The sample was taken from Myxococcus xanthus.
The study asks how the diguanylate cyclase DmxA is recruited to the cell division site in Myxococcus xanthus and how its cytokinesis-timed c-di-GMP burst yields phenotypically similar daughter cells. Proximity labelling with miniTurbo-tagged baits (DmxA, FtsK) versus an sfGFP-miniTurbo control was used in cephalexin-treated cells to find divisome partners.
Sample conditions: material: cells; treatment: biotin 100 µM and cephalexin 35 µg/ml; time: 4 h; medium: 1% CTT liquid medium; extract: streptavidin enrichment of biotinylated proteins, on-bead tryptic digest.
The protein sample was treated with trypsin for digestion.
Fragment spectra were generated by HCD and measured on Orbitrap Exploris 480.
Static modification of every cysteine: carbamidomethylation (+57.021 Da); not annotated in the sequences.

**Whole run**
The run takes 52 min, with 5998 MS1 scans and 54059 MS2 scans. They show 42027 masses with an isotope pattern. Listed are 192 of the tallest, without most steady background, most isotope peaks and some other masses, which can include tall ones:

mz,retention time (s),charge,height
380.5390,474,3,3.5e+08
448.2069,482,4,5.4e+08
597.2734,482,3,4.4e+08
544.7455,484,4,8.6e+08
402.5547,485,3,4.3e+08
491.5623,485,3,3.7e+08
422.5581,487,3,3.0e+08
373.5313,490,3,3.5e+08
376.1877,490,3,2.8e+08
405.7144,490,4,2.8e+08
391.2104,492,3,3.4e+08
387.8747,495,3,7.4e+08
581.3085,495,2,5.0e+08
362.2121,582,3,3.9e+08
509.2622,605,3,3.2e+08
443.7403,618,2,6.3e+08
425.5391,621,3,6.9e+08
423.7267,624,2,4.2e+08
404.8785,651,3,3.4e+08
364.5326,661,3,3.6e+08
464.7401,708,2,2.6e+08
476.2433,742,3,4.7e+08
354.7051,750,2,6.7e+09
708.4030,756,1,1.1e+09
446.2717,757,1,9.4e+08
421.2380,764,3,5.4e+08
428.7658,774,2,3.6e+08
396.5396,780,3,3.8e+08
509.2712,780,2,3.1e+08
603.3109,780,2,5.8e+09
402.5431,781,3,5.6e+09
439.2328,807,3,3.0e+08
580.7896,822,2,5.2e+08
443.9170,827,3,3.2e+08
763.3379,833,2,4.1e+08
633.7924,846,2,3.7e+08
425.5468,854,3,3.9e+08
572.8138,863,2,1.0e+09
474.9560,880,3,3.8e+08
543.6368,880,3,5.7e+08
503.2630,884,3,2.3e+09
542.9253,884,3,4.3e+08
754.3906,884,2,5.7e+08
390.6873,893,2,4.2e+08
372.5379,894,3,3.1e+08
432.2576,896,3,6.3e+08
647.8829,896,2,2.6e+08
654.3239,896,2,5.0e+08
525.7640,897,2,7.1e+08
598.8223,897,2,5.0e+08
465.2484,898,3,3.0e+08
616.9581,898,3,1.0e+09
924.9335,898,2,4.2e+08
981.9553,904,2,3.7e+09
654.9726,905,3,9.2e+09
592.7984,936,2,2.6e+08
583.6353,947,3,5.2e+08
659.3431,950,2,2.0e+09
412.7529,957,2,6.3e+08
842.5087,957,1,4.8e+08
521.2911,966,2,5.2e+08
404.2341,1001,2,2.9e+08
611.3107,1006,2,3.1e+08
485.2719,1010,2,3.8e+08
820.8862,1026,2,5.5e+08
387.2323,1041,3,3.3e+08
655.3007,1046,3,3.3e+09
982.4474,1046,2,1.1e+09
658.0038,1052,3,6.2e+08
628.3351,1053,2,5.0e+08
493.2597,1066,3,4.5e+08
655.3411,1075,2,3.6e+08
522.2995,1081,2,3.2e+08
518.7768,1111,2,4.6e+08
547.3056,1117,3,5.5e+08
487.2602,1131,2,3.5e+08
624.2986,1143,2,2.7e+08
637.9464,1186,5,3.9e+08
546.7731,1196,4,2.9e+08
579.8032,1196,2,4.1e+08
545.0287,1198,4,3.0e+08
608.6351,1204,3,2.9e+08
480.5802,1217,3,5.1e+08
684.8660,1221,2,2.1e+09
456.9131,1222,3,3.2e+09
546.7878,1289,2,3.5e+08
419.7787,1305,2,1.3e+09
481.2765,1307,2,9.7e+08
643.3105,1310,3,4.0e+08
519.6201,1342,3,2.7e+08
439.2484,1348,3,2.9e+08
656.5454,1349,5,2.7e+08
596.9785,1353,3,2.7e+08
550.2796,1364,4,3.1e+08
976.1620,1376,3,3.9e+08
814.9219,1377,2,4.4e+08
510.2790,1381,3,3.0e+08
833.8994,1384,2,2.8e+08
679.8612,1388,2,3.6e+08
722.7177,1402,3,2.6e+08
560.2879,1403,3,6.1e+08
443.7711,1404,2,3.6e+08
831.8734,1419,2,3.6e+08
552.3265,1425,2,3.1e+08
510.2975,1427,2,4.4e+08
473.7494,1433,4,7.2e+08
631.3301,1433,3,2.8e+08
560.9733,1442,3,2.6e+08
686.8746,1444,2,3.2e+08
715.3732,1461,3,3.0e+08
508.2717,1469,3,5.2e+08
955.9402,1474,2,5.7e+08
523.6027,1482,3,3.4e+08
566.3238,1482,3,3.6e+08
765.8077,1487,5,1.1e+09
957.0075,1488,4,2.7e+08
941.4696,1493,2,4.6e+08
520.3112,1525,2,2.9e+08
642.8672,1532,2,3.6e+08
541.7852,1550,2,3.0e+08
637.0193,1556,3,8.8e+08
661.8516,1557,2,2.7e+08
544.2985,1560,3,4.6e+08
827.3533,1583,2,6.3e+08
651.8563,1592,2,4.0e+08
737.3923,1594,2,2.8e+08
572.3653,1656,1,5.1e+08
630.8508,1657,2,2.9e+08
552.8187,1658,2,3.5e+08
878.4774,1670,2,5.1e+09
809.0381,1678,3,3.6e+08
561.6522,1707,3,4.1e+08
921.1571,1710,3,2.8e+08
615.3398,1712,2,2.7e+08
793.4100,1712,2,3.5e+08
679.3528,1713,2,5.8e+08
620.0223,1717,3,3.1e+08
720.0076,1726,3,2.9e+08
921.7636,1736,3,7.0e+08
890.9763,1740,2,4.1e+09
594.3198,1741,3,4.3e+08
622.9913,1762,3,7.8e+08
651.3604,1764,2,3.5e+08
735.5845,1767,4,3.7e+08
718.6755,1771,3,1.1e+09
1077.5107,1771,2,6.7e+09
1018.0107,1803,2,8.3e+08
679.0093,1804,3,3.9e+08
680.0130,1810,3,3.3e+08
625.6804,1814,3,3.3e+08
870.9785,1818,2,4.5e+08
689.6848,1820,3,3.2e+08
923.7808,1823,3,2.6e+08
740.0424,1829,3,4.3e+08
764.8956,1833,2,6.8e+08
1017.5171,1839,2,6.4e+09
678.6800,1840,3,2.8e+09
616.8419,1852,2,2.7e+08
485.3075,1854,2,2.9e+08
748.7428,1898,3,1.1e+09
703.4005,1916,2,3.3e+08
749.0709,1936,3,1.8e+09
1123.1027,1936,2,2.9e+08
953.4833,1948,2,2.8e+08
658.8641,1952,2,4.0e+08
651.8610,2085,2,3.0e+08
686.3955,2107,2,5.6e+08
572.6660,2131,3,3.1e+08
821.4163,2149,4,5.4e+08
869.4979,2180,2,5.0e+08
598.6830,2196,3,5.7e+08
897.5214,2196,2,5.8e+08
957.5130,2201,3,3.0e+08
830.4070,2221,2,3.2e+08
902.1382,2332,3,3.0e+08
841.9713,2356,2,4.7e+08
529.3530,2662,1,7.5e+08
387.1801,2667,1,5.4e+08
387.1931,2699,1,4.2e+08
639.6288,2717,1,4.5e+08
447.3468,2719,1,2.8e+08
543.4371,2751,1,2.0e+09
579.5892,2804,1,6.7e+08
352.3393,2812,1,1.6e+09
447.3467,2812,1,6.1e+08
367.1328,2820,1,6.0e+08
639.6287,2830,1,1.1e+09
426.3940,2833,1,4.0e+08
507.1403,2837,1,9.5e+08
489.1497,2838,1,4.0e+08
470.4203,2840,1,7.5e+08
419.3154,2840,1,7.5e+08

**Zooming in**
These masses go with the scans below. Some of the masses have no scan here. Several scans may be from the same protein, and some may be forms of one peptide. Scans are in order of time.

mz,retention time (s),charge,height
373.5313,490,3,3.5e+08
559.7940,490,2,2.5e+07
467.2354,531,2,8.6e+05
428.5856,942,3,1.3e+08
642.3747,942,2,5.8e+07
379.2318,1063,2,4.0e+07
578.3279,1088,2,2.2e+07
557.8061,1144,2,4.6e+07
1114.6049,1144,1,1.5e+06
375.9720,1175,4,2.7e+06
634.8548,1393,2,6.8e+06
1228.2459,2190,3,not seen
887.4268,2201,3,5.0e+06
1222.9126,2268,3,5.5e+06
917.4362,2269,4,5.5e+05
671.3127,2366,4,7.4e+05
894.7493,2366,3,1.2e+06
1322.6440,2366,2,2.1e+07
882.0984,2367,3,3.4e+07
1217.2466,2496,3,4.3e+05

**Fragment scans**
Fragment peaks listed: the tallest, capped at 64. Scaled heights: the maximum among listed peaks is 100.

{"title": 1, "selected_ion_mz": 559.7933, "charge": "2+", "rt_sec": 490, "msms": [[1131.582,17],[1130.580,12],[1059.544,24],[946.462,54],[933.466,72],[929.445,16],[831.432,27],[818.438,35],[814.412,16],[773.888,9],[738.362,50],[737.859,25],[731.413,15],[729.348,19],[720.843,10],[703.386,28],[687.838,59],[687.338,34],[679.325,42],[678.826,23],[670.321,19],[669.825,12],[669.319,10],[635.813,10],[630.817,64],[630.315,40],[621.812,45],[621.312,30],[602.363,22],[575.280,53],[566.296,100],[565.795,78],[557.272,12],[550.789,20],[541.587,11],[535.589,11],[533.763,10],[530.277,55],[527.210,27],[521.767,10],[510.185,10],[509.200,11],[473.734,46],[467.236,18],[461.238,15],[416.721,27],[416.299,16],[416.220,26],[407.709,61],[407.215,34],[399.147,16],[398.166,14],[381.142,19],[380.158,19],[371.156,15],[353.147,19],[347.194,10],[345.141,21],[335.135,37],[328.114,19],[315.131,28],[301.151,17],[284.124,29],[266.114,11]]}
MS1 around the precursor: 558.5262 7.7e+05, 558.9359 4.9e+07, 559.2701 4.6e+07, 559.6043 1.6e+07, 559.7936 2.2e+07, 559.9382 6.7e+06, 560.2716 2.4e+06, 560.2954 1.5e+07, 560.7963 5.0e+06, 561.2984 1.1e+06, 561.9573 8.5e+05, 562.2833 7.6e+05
Annotated peaks:
mz,ion
416.299,y(3) +KLR
602.363,y(5) +AD
731.413,y(6) +E
818.438,y(7) +S
933.466,y(8) +D
467.236,y(8) 2+
301.151,b(3) +GKD
284.124,b(3)-NH3
371.156,b(4)-NH3
550.789,precursor-H2O 2+
Candidates, best first:
- GKDSEADKLR - 0.90
From: UTP--glucose-1-phosphate uridylyltransferase (galU, Q1DCE1)
Looks chimeric with: EATNEALDQKNNEAK/3 at m/z 558.94, with y(3) 347.194, y(4) 461.238, y(5) 575.280, b(7) 729.348, y(7) 831.432, y(8) 946.462, y(9) 1059.544, y(10) 1130.580

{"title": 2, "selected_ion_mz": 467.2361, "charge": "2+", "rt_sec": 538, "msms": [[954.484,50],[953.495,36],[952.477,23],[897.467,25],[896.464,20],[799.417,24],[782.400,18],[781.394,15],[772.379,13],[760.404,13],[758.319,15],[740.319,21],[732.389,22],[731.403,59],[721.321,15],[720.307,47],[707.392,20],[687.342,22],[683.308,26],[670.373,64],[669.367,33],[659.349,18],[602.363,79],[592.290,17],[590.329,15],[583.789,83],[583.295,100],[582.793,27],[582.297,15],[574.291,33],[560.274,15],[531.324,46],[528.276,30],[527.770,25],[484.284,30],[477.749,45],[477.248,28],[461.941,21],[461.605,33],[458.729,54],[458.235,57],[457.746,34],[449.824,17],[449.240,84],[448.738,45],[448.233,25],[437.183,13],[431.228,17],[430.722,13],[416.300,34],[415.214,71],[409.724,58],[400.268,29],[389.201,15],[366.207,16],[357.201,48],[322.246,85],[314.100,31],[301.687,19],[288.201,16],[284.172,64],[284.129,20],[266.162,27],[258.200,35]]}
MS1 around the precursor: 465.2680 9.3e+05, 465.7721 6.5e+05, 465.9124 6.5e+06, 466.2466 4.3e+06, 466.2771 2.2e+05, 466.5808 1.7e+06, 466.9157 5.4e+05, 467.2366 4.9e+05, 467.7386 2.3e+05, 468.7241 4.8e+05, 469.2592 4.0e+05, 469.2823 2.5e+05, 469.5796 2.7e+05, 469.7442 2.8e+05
Relative to scan 1, the neutral mass is about 185.11 Da lighter. Recurring here: that scan's y(3), y(5) and y(6).
Annotated peaks:
mz,ion
288.201,y(2) +LR
416.300,y(3) +K
531.324,y(4) +D
266.162,y(4) 2+
602.363,y(5) +A
301.687,y(5) 2+
731.403,y(6) +E
366.207,y(6) 2+
409.724,y(7) 2+ +S
357.201,y(6)-H2O 2+
314.100,b(3)-H2O
458.235,precursor-H2O 2+
458.729,precursor-NH3 2+
Candidates, best first:
- DSEADKLR - 0.99
From: UTP--glucose-1-phosphate uridylyltransferase (galU, Q1DCE1)

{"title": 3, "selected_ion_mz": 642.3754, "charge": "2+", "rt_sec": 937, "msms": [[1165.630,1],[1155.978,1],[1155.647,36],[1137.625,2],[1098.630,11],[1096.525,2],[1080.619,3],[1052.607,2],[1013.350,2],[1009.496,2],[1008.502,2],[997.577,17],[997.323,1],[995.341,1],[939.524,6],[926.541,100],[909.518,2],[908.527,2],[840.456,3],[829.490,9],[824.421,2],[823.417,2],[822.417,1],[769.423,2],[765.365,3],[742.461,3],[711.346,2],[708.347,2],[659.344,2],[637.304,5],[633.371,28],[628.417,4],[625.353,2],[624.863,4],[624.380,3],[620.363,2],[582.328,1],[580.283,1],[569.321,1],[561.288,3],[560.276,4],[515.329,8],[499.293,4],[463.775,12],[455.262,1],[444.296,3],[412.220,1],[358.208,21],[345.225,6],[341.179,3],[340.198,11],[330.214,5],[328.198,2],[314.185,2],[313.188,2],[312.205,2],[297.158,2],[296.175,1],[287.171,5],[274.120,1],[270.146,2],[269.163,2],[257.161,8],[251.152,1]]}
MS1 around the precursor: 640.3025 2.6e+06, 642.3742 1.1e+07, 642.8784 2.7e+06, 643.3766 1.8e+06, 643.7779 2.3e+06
Annotated peaks:
mz,ion
345.225,y(3) +IGR
444.296,y(4) +V
515.329,y(5) +A
628.417,y(6) +L
742.461,y(7) +N
829.490,y(8) +S
926.541,y(9) +P
463.775,y(9) 2+
997.577,y(10) +A
499.293,y(10) 2+
1098.630,y(11) +T
1155.647,y(12) +G
287.171,b(3) +KGT
358.208,b(4) +A
455.262,b(5) +P
769.423,b(8) +SNL
840.456,b(9) +A
939.524,b(10) +V
1052.607,b(11) +I
328.198,y(3)-NH3
908.527,y(9)-H2O
909.518,y(9)-NH3
1080.619,y(11)-H2O
569.321,y(12)-H2O 2+
269.163,b(3)-H2O
270.146,b(3)-NH3
340.198,b(4)-H2O
341.179,b(4)-NH3
412.220,b(9)-NH3 2+
330.214,a(4)
633.371,precursor-H2O 2+
582.328,int(PSNLAV)
Candidates, best first:
- KGTAPSNLAVIGR - 0.99
From: UTP--glucose-1-phosphate uridylyltransferase (galU, Q1DCE1)

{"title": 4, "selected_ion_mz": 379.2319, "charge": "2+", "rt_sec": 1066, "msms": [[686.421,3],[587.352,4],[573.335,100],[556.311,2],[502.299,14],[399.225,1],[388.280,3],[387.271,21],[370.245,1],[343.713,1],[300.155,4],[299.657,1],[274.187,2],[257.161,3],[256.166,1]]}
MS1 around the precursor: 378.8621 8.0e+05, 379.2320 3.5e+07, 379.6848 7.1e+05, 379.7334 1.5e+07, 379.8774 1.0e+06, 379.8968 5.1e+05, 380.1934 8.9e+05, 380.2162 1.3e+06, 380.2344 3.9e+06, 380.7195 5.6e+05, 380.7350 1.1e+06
Annotated peaks:
mz,ion
274.187,y(2) +VR
387.271,y(3) +L
502.299,y(4) +D
573.335,y(5) +A
686.421,y(6) +I
343.713,y(6) 2+
256.166,b(3) +AIA
257.161,y(2)-NH3
370.245,y(3)-NH3
556.311,y(5)-NH3
300.155,int(IAD)
399.225,int(ADLV)
Candidates, best first:
- AIADLVR - 0.99
From: UTP--glucose-1-phosphate uridylyltransferase (galU, Q1DCE1)

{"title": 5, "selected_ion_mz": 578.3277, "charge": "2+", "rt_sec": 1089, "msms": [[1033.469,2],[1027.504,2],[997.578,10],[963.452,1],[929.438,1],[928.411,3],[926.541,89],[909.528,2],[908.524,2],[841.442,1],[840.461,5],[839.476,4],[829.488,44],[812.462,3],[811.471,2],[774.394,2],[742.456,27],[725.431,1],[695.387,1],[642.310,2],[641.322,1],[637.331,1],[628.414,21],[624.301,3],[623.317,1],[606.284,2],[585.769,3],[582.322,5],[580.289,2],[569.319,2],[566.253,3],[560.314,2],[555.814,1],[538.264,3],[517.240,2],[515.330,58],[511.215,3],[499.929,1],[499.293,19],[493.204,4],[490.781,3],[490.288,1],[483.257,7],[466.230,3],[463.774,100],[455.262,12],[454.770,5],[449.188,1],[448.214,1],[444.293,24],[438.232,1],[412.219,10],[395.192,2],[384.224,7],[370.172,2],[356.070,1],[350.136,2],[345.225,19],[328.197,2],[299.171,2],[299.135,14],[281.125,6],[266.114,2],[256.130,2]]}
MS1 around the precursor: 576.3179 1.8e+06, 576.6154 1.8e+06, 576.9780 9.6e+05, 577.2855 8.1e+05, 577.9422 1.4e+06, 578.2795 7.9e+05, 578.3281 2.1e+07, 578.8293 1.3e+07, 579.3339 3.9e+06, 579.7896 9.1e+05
Relative to scan 3, the neutral mass is about 128.10 Da lighter. Recurring here: scan 3's y(5), y(6), y(7), y(8), y(9), y(9) 2+, y(10) and y(10) 2+. Moved by the same mass: scan 3's b(8) to 641.322 (b(7) here).
Annotated peaks:
mz,ion
345.225,y(3) +IGR
444.293,y(4) +V
515.330,y(5) +A
628.414,y(6) +L
742.456,y(7) +N
829.488,y(8) +S
926.541,y(9) +P
463.774,y(9) 2+
997.578,y(10) +A
499.293,y(10) 2+
641.322,b(7)
328.197,y(3)-NH3
725.431,y(7)-NH3
811.471,y(8)-H2O
812.462,y(8)-NH3
908.524,y(9)-H2O
454.770,y(9)-H2O 2+
455.262,y(9)-NH3 2+
490.288,y(10)-H2O 2+
490.781,y(10)-NH3 2+
511.215,b(6)-NH3
623.317,b(7)-H2O
624.301,b(7)-NH3
569.319,precursor-H2O 2+
256.130,int(APS)
281.125,int(PSN-H2O)
299.135,int(PSN)
299.171,int(NLA)
370.172,int(APSN)
412.219,int(PSNL)
483.257,int(PSNLA)
582.322,int(PSNLAV)
909.528,y(9)-H2O iso1
Candidates, best first:
- GTAPSNLAVIGR - 0.99
From: UTP--glucose-1-phosphate uridylyltransferase (galU, Q1DCE1)

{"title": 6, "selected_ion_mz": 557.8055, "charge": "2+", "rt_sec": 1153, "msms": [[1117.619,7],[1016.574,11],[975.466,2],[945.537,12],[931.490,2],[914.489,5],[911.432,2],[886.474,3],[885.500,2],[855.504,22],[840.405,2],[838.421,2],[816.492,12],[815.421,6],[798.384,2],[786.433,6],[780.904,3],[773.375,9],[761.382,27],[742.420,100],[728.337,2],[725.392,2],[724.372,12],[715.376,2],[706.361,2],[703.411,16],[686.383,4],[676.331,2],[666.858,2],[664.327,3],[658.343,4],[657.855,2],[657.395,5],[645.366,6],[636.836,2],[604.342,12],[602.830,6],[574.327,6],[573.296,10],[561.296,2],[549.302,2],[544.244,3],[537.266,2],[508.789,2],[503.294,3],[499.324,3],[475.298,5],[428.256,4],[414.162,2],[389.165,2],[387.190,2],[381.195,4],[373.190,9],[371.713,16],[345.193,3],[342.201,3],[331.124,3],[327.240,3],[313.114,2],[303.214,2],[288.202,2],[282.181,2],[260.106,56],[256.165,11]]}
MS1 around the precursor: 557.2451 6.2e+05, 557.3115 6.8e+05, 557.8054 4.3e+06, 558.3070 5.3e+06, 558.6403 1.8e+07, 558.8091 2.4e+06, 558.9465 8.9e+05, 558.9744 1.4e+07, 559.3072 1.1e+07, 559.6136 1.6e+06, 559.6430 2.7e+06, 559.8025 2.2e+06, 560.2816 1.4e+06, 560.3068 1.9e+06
Annotated peaks:
mz,ion
503.294,y(5)
574.327,y(6) +A
645.366,y(7) +A
742.420,y(8) +P
371.713,y(8) 2+
855.504,y(9) +I
428.256,y(9) 2+
260.106,b(2) +CV
373.190,b(3) +I
725.392,y(8)-NH3
345.193,a(3)
282.181,int(IPA)
Candidates, best first:
- CVIPAAGLGTR - 0.99
From: UTP--glucose-1-phosphate uridylyltransferase (galU, Q1DCE1)
Looks chimeric with: LIDQSTAEIVETAKR/3 at m/z 558.64, with y(2) 303.214, b(3) 342.201, y(4) 475.298, y(5) 604.342, b(6) 658.343, y(6) 703.411, y(7) 816.492, y(8) 945.537, y(9) 1016.574, y(10) 1117.619

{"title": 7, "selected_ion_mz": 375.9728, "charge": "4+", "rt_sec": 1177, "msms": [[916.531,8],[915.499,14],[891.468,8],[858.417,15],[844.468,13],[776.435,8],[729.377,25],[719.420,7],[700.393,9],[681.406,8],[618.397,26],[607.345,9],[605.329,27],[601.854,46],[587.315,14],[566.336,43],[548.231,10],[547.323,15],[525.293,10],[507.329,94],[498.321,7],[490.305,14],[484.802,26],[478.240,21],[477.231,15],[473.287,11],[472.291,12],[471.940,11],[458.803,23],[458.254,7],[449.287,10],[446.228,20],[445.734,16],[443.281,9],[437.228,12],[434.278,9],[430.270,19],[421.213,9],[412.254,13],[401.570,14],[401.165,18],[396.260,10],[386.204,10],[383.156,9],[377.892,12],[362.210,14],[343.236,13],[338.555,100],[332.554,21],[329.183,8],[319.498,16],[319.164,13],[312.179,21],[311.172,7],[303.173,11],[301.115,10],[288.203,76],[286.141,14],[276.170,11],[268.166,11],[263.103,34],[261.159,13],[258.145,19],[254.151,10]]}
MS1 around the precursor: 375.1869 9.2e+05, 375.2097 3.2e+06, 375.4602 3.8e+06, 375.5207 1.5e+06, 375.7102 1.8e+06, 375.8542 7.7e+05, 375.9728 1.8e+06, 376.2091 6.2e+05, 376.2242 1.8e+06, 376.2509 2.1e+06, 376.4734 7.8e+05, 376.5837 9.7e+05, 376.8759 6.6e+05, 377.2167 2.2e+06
Annotated peaks:
mz,ion
288.203,y(2) +LR
449.287,y(7) 2+
484.802,y(8) 2+ +A
566.336,y(9) 2+ +Y
377.892,y(9) 3+
601.854,y(10) 2+ +A
401.570,y(10) 3+
607.345,b(11) 2+
386.204,y(3)-NH3
Candidates, best first:
- ANIAYALKRPDLR - 0.90
From: UTP--glucose-1-phosphate uridylyltransferase (galU, Q1DCE1)

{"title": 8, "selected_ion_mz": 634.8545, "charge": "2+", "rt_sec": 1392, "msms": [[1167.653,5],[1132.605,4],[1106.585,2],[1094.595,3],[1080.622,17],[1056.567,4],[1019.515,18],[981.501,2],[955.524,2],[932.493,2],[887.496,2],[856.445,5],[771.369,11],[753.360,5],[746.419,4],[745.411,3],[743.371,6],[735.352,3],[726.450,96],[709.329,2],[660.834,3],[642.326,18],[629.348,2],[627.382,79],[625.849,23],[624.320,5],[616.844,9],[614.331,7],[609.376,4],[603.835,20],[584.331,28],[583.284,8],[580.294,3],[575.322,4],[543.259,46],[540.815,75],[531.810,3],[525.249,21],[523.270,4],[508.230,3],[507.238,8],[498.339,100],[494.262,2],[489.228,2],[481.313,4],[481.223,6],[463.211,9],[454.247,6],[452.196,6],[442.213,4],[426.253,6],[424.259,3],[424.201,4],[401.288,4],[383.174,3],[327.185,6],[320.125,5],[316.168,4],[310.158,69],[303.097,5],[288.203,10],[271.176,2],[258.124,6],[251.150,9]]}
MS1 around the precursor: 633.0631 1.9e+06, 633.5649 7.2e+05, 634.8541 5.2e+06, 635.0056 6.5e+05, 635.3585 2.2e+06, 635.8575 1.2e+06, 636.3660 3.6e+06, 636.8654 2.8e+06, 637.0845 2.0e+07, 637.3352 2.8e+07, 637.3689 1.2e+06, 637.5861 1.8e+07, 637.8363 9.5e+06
Annotated peaks:
mz,ion
288.203,y(2) +IR
401.288,y(3) +L
498.339,y(4) +P
627.382,y(5) +E
726.450,y(6) +V
1080.622,y(7) +K(bio)
540.815,y(7) 2+
1167.653,y(8) +S
584.331,y(8) 2+
543.259,b(3) +TSK(bio)
642.326,b(4) +V
771.369,b(5) +E
981.501,b(7) +PL
1094.595,b(8) +I
271.176,y(2)-NH3
481.313,y(4)-NH3
609.376,y(5)-H2O
531.810,y(7)-H2O 2+
575.322,y(8)-H2O 2+
525.249,b(3)-H2O
624.320,b(4)-H2O
753.360,b(5)-H2O
614.331,a(4)
743.371,a(5)
625.849,precursor-H2O 2+
424.201,int(SK(bio)-H2O)
426.253,int(K(bio)V-CO)
442.213,int(SK(bio))
454.247,int(K(bio)V)
Candidates, best first:
- TSK(bio)VEPLIR - 0.90
From: UTP--glucose-1-phosphate uridylyltransferase (galU, Q1DCE1)

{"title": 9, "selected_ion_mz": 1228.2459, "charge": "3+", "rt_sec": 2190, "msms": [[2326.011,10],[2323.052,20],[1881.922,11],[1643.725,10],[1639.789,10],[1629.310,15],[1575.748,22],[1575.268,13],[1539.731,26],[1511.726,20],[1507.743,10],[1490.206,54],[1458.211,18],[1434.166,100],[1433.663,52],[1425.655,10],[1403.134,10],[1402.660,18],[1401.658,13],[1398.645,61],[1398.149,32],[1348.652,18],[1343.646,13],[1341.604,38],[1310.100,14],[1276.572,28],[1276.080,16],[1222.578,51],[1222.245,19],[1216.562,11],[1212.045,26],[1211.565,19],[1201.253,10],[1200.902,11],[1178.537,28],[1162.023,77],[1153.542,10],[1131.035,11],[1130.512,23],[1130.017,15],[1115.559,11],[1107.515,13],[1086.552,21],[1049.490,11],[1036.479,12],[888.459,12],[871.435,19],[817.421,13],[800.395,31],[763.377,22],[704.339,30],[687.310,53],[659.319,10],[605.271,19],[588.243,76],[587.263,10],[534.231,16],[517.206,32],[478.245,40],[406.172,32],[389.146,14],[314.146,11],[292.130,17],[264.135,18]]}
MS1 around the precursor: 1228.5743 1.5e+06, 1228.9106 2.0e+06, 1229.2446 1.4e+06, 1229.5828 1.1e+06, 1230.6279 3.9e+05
Annotated peaks:
mz,ion
478.245,y(4)
763.377,y(7) +LGD
1036.479,y(10) +GTD
1107.515,y(11) +A
1178.537,y(12) +A
1348.652,y(14) +GI
1511.726,y(15) +Y
2323.052,y(22)
1162.023,y(22) 2+
1211.565,y(23) 2+ +V
1276.080,y(24) 2+ +E
1341.604,y(25) 2+ +M
1398.149,y(26) 2+ +L
1433.663,y(27) 2+ +A
1490.206,y(28) 2+ +I
1539.731,y(29) 2+ +V
1575.268,y(30) 2+ +A
292.130,b(2) +QY
406.172,b(3) +N
534.231,b(4) +Q
605.271,b(5) +A
704.339,b(6) +V
817.421,b(7) +I
888.459,b(8) +A
1401.658,y(27)-CH4SO 2+
1458.211,y(28)-CH4SO 2+
1507.743,y(29)-CH4SO 2+
389.146,b(3)-NH3
517.206,b(4)-NH3
587.263,b(5)-H2O
588.243,b(5)-NH3
687.310,b(6)-NH3
800.395,b(7)-NH3
871.435,b(8)-NH3
1115.559,b(10)-NH3
264.135,a(2)
1222.245,precursor-H2O 3+
1222.578,precursor-NH3 3+
314.146,int(NQA)
1276.572,y(24) 2+ iso1
1398.645,y(26) 2+ iso1
1434.166,y(27) 2+ iso1
Candidates, best first:
- QYNQAVIALMEVPESETHMYGIAAGTDLGDGVM(ox)R - 0.99
From: UTP--glucose-1-phosphate uridylyltransferase (galU, Q1DCE1)

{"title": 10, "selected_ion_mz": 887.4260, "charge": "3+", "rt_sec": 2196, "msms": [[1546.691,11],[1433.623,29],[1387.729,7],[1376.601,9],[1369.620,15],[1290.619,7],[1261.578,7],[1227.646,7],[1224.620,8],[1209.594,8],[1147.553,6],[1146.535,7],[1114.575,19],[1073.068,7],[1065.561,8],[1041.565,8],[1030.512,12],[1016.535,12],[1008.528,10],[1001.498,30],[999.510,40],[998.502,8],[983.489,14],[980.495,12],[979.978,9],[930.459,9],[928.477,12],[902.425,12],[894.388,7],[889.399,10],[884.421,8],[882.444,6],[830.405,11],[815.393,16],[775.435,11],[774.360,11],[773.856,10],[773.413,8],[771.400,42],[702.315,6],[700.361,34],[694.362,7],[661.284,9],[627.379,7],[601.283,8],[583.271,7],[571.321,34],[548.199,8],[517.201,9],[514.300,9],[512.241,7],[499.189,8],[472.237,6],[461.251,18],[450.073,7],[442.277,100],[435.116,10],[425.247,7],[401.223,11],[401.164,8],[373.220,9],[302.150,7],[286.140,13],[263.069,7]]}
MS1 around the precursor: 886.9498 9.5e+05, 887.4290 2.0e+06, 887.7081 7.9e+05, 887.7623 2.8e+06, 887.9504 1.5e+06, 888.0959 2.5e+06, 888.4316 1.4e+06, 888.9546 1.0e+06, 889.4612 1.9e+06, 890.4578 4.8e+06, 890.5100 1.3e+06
Annotated peaks:
mz,ion
442.277,y(4)
571.321,y(5) +E
700.361,y(6) +E
771.400,y(7) +A
999.510,y(9) +ID
1146.535,y(10) +M(ox)
1261.578,y(11) +D
1376.601,y(12) +D
1433.623,y(13) +G
1546.691,y(14) +L
773.856,y(14) 2+
830.405,y(15) 2+ +L
1030.512,y(19) 2+
472.237,b(5)
601.283,b(6) +E
902.425,b(9) +PFG
1001.498,b(10) +V
1114.575,b(11) +L
425.247,y(4)-NH3
1369.620,y(13)-CH4SO
998.502,y(19)-CH4SO 2+
583.271,b(6)-H2O
884.421,b(9)-H2O
983.489,b(10)-H2O
263.069,int(DM(ox))
286.140,int(IGD)
302.150,int(PFG)
401.164,int(LGDD)
435.116,int(GDDM(ox))
514.300,int(PFGVL)
774.360,y(14) 2+ iso1
Candidates, best first:
- SVIGDEPFGVLLGDDM(ox)IDAEEPGIR - 0.99
From: UTP--glucose-1-phosphate uridylyltransferase (galU, Q1DCE1)

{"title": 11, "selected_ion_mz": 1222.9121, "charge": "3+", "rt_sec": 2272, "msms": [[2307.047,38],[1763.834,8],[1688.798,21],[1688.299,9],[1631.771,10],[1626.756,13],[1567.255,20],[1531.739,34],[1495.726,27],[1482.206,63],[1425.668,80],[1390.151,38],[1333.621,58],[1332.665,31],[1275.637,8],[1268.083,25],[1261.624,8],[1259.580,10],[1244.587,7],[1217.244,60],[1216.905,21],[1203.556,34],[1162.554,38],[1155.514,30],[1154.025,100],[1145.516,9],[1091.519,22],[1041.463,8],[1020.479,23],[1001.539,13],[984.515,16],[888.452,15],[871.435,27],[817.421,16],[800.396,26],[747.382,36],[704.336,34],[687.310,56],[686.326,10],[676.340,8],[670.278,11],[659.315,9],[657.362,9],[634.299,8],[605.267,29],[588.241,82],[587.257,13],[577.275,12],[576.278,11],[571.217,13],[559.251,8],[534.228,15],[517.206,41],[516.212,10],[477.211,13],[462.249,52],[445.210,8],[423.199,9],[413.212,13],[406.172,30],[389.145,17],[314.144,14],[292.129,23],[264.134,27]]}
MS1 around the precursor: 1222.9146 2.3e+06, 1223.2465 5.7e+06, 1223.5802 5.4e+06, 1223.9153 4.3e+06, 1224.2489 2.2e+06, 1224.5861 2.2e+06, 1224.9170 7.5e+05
Compared with scan 9, this peptide measures about 16.00 Da lighter. The peaks in common include scan 9's b(2), b(3), b(4), b(5), b(6), b(7) and b(8). Moved by the same mass: that scan's y(4) to 462.249, y(7) to 747.382, y(10) to 1020.479, y(11) to 1091.519, y(12) to 1162.554.
Annotated peaks:
mz,ion
462.249,y(4)
577.275,y(5) +D
634.299,y(6) +G
747.382,y(7) +L
1020.479,y(10) +GTD
1091.519,y(11) +A
1162.554,y(12) +A
1275.637,y(13) +I
1332.665,y(14) +G
1495.726,y(15) +Y
1626.756,y(16) +M
1763.834,y(17) +H
2307.047,y(22)
1154.025,y(22) 2+
1203.556,y(23) 2+ +V
1268.083,y(24) 2+ +E
1390.151,y(26) 2+ +LM
1425.668,y(27) 2+ +A
1482.206,y(28) 2+ +I
1531.739,y(29) 2+ +V
1567.255,y(30) 2+ +A
1688.299,y(32) 2+ +NQ
292.129,b(2) +QY
406.172,b(3) +N
534.228,b(4) +Q
605.267,b(5) +A
704.336,b(6) +V
817.421,b(7) +I
888.452,b(8) +A
1001.539,b(9) +L
1261.624,b(11) +ME
1631.771,b(31) 2+
423.199,y(8)-NH3 2+
1145.516,y(12)-NH3
1259.580,y(24)-NH3 2+
389.145,b(3)-NH3
516.212,b(4)-H2O
517.206,b(4)-NH3
587.257,b(5)-H2O
588.241,b(5)-NH3
686.326,b(6)-H2O
687.310,b(6)-NH3
800.396,b(7)-NH3
871.435,b(8)-NH3
984.515,b(9)-NH3
1244.587,b(11)-NH3
264.134,a(2)
676.340,a(6)
1216.905,precursor-H2O 3+
1217.244,precursor-NH3 3+
314.144,int(NQA)
413.212,int(NQAV)
445.210,int(ALME)
477.211,int(YNQA)
1688.798,y(32) 2+ iso1
Candidates, best first:
- QYNQAVIALMEVPESETHMYGIAAGTDLGDGVMR - 0.99
From: UTP--glucose-1-phosphate uridylyltransferase (galU, Q1DCE1)

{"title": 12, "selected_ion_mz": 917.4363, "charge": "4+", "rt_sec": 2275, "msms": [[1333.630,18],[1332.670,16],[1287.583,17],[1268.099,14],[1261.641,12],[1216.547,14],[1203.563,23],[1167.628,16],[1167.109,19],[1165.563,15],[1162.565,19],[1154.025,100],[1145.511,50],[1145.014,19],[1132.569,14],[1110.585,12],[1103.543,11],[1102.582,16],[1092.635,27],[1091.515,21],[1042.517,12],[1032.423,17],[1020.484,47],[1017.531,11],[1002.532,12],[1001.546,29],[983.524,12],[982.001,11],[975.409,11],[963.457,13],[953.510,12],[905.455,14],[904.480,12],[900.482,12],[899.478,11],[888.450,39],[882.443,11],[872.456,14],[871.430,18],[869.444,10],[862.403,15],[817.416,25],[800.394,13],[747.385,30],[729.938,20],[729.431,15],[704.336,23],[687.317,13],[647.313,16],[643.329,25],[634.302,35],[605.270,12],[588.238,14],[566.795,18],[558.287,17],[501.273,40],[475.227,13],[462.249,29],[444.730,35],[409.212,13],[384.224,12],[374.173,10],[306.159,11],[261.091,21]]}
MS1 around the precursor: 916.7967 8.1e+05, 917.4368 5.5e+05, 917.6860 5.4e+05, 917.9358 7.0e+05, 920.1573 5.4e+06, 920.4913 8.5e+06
The same neutral mass as scan 11, at another charge and at about the same time. The peaks in common include that scan's y(7), y(10), y(11), y(12), y(14), y(22) 2+, y(23) 2+ and y(24) 2+.
Annotated peaks:
mz,ion
306.159,y(2) +MR
462.249,y(4) +GV
634.302,y(6) +GD
747.385,y(7) +L
862.403,y(8) +D
963.457,y(9) +T
1020.484,y(10) +G
1091.515,y(11) +A
1162.565,y(12) +A
1332.670,y(14) +GI
1154.025,y(22) 2+
1203.563,y(23) 2+ +V
1268.099,y(24) 2+ +E
605.270,b(5)
704.336,b(6) +V
817.416,b(7) +I
888.450,b(8) +A
1001.546,b(9) +L
1132.569,b(10) +M
1261.641,b(11) +E
1145.511,y(12)-NH3
1145.014,y(22)-H2O 2+
588.238,b(5)-NH3
687.317,b(6)-NH3
800.394,b(7)-NH3
871.430,b(8)-NH3
983.524,b(9)-H2O
261.091,int(ME)
374.173,int(LME)
Candidates, best first:
- QYNQAVIALMEVPESETHMYGIAAGTDLGDGVMR - 0.99
From: UTP--glucose-1-phosphate uridylyltransferase (galU, Q1DCE1)

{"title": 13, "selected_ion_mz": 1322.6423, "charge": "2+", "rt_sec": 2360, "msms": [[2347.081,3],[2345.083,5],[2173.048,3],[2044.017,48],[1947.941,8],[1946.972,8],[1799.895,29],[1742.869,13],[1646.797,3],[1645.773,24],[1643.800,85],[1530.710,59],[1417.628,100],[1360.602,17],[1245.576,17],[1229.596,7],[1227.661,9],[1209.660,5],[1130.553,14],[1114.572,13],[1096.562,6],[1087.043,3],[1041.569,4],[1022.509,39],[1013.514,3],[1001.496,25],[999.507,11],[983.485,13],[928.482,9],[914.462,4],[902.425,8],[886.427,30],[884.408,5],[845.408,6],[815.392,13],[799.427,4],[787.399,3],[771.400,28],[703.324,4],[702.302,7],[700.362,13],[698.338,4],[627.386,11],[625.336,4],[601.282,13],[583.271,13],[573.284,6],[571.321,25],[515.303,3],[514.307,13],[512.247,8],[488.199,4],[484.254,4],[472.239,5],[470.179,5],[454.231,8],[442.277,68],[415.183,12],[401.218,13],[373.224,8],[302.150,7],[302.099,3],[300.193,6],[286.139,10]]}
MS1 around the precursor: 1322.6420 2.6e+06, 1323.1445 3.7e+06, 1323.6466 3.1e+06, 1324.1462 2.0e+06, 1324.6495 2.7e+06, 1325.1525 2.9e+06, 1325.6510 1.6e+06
Compared with scan 10, the neutral mass is about 15.99 Da lighter. The peaks in common include scan 10's b(9), b(10), b(11), y(4), y(5), y(6), y(7) and y(9). Shifted by that mass: that scan's y(10) to 1130.553, y(11) to 1245.576, y(12) to 1360.602, y(13) to 1417.628, y(14) to 1530.710.
Annotated peaks:
mz,ion
442.277,y(4)
571.321,y(5) +E
700.362,y(6) +E
771.400,y(7) +A
886.427,y(8) +D
999.507,y(9) +I
1130.553,y(10) +M
1245.576,y(11) +D
1360.602,y(12) +D
1417.628,y(13) +G
1530.710,y(14) +L
1643.800,y(15) +L
1742.869,y(16) +V
1799.895,y(17) +G
1946.972,y(18) +F
2044.017,y(19) +P
1022.509,y(19) 2+
2173.048,y(20) +E
1087.043,y(20) 2+
2345.083,y(22) +GD
1229.596,y(23) 2+ +I
300.193,b(3) +SVI
472.239,b(5) +GD
601.282,b(6) +E
698.338,b(7) +P
845.408,b(8) +F
902.425,b(9) +G
1001.496,b(10) +V
1114.572,b(11) +L
1227.661,b(12) +L
1645.773,b(16)
1013.514,y(19)-H2O 2+
454.231,b(5)-H2O
583.271,b(6)-H2O
884.408,b(9)-H2O
983.485,b(10)-H2O
1096.562,b(11)-H2O
1209.660,b(12)-H2O
573.284,a(6)
286.139,int(IGD)
302.099,int(GDE)
302.150,int(PFG)
401.218,int(PFGV)
415.183,int(IGDE)
514.307,int(PFGVL)
627.386,int(PFGVLL)
Candidates, best first:
- SVIGDEPFGVLLGDDMIDAEEPGIR - 0.99
From: UTP--glucose-1-phosphate uridylyltransferase (galU, Q1DCE1)

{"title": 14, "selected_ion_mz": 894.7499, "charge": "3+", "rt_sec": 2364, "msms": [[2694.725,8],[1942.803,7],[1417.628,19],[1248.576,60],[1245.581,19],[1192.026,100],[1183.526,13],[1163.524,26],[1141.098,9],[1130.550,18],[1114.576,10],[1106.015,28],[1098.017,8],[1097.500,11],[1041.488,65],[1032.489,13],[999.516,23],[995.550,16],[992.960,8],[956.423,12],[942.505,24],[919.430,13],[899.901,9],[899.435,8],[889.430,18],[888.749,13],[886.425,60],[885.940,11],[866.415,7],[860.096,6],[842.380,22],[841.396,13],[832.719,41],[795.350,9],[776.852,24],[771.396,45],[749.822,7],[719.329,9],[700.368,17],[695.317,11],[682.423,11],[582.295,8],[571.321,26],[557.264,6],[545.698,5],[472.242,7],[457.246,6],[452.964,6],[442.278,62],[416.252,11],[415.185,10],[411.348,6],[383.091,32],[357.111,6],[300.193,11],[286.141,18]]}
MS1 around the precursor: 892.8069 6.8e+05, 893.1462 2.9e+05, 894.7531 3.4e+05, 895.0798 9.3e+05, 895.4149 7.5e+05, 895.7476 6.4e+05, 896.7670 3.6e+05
Compared with scan 13, this peptide measures about 37.96 Da heavier. Recurring here: scan 13's y(4), y(5), y(6), y(7), y(8), y(9), y(10) and y(11). Shifted by that mass, divided by the ion's charge: that scan's y(19) 2+ to 1041.488, y(20) 2+ to 1106.015, y(23) 2+ to 1248.576.
Annotated peaks:
mz,ion
442.278,y(4)
571.321,y(5) +E
700.368,y(6) +E
771.396,y(7) +A
886.425,y(8) +D
999.516,y(9) +I
1130.550,y(10) +M
1245.581,y(11) +D
919.430,y(17) 2+
992.960,y(18) 2+ +F
1041.488,y(19) 2+ +P
1106.015,y(20) 2+ +E
1163.524,y(21) 2+ +D
1192.026,y(22) 2+ +G
1248.576,y(23) 2+ +I
832.719,y(23) 3+
300.193,b(3) +SVI
472.242,b(5) +GD
1114.576,b(11)
557.264,y(10)-NH3 2+
1032.489,y(19)-H2O 2+
1097.500,y(20)-NH3 2+
1183.526,y(22)-NH3 2+
888.749,precursor-H2O 3+
286.141,int(IGD)
415.185,int(IGDE)
Candidates, best first:
- SVIGDEPFGVLLGDDMIDAEEPGIR with a potassium ion in place of a proton (+37.956 Da); the site is not settled - 0.90
From: UTP--glucose-1-phosphate uridylyltransferase (galU, Q1DCE1)

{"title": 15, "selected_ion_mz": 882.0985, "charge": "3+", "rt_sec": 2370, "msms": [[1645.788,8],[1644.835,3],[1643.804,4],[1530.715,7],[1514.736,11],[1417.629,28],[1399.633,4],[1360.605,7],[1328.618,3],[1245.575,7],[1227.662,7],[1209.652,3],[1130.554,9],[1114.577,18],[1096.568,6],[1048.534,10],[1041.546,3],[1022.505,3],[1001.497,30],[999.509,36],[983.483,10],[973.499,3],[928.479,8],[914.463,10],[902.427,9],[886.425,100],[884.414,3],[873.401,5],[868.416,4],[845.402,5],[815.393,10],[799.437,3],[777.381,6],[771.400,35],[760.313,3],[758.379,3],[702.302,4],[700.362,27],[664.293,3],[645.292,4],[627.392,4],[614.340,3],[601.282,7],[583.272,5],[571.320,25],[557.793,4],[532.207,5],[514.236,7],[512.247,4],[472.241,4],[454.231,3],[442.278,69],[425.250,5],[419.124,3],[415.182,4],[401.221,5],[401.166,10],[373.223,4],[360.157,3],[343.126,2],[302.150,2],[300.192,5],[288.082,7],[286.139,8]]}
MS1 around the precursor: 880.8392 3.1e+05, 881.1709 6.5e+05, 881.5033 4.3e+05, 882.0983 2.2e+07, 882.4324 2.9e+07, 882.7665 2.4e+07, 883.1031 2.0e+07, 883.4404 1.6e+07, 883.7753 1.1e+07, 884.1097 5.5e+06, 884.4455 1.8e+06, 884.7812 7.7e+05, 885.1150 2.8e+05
Same neutral mass as scan 13, at another charge and at about the same time. Shared peaks include scan 13's y(9), y(10), y(11), y(12), y(13), y(14), y(15) and y(19) 2+.
Annotated peaks:
mz,ion
442.278,y(4)
571.320,y(5) +E
700.362,y(6) +E
771.400,y(7) +A
886.425,y(8) +D
999.509,y(9) +I
1130.554,y(10) +M
1245.575,y(11) +D
1360.605,y(12) +D
1417.629,y(13) +G
1530.715,y(14) +L
1643.804,y(15) +L
1022.505,y(19) 2+
300.192,b(3) +SVI
472.241,b(5) +GD
601.282,b(6) +E
845.402,b(8) +PF
902.427,b(9) +G
1001.497,b(10) +V
1114.577,b(11) +L
1227.662,b(12) +L
1514.736,b(15) +GDD
1645.788,b(16) +M
425.250,y(4)-NH3
868.416,y(8)-H2O
454.231,b(5)-H2O
583.272,b(6)-H2O
884.414,b(9)-H2O
983.483,b(10)-H2O
1096.568,b(11)-H2O
1209.652,b(12)-H2O
973.499,a(10)
286.139,int(IGD)
288.082,int(GDD)
302.150,int(PFG)
360.157,int(DMI)
401.166,int(LGDD)
401.221,int(PFGV)
415.182,int(IGDE)
419.124,int(GDDM)
Candidates, best first:
- SVIGDEPFGVLLGDDMIDAEEPGIR - 0.99
From: UTP--glucose-1-phosphate uridylyltransferase (galU, Q1DCE1)

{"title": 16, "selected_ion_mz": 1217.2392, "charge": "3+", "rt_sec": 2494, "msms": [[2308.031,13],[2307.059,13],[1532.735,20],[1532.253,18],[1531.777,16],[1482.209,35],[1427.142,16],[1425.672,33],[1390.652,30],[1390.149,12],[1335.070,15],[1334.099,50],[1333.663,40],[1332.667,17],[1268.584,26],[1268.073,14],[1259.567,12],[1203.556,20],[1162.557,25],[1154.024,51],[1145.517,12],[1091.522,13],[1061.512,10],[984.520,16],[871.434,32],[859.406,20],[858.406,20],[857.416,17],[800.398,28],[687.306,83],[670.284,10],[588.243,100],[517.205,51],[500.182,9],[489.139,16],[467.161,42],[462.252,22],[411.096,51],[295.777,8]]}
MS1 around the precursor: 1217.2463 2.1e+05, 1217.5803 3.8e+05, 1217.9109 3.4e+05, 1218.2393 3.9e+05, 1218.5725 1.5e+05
Compared with scan 11, this peptide measures about 17.02 Da lighter. The peaks in common include scan 11's y(14), y(22), y(22) 2+, y(23) 2+, y(24) 2+, y(26) 2+, y(27) 2+ and y(28) 2+. Shifted by that mass: that scan's b(4) to 517.205, b(5) to 588.243, b(6) to 687.306, b(7) to 800.398, b(8) to 871.434.
Annotated peaks:
mz,ion
462.252,y(4)
1091.522,y(11)
1162.557,y(12) +A
1332.667,y(14) +GI
2307.059,y(22)
1154.024,y(22) 2+
1203.556,y(23) 2+ +V
1268.073,y(24) 2+ +E
1390.149,y(26) 2+ +LM
1425.672,y(27) 2+ +A
1482.209,y(28) 2+ +I
517.205,b(4)
588.243,b(5) +A
687.306,b(6) +V
800.398,b(7) +I
871.434,b(8) +A
984.520,b(9) +L
1145.517,y(12)-NH3
1259.567,y(24)-NH3 2+
500.182,b(4)-NH3
670.284,b(6)-NH3
1268.584,y(24) 2+ iso1
1390.652,y(26) 2+ iso1
Candidates, best first:
- (pyro)-QYNQAVIALMEVPESETHMYGIAAGTDLGDGVMR - 0.90
From: UTP--glucose-1-phosphate uridylyltransferase (galU, Q1DCE1)

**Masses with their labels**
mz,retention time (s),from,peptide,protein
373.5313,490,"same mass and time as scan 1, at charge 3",GKDSEADKLR,galU
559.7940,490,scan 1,GKDSEADKLR,galU
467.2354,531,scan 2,DSEADKLR,galU
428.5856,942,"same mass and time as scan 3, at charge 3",KGTAPSNLAVIGR,galU
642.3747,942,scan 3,KGTAPSNLAVIGR,galU
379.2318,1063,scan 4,AIADLVR,galU
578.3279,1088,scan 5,GTAPSNLAVIGR,galU
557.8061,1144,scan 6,CVIPAAGLGTR,galU
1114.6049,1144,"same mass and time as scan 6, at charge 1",CVIPAAGLGTR,galU
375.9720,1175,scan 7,ANIAYALKRPDLR,galU
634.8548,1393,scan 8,TSK(bio)VEPLIR,galU
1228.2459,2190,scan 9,QYNQAVIALMEVPESETHMYGIAAGTDLGDGVM(ox)R,galU
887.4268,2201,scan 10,SVIGDEPFGVLLGDDM(ox)IDAEEPGIR,galU
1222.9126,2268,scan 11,QYNQAVIALMEVPESETHMYGIAAGTDLGDGVMR,galU
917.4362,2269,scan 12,QYNQAVIALMEVPESETHMYGIAAGTDLGDGVMR,galU
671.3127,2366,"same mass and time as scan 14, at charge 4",SVIGDEPFGVLLGDDMIDAEEPGIR with a potassium ion in place of a proton (+37.956 Da); the site is not settled,galU
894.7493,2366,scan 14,"SVIGDEPFGVLLGDDMIDAEEPGIR and a potassium ion in place of a proton (+37.956 Da), position not fixed by the fragments",galU
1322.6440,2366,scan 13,SVIGDEPFGVLLGDDMIDAEEPGIR,galU
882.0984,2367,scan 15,SVIGDEPFGVLLGDDMIDAEEPGIR,galU
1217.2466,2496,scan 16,(pyro)-QYNQAVIALMEVPESETHMYGIAAGTDLGDGVMR,galU

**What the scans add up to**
- Scans 1, 2, 3, 4, 5, 6, 7, 8, 9, 10, 11, 12, 13, 14, 15 and 16: 10 peptides of UTP--glucose-1-phosphate uridylyltransferase (galU, Q1DCE1). These scans cover residues 5-13, 15-25, 90-106, 127-151, 159-192, 202-214 and 272-284 of its 300 residues.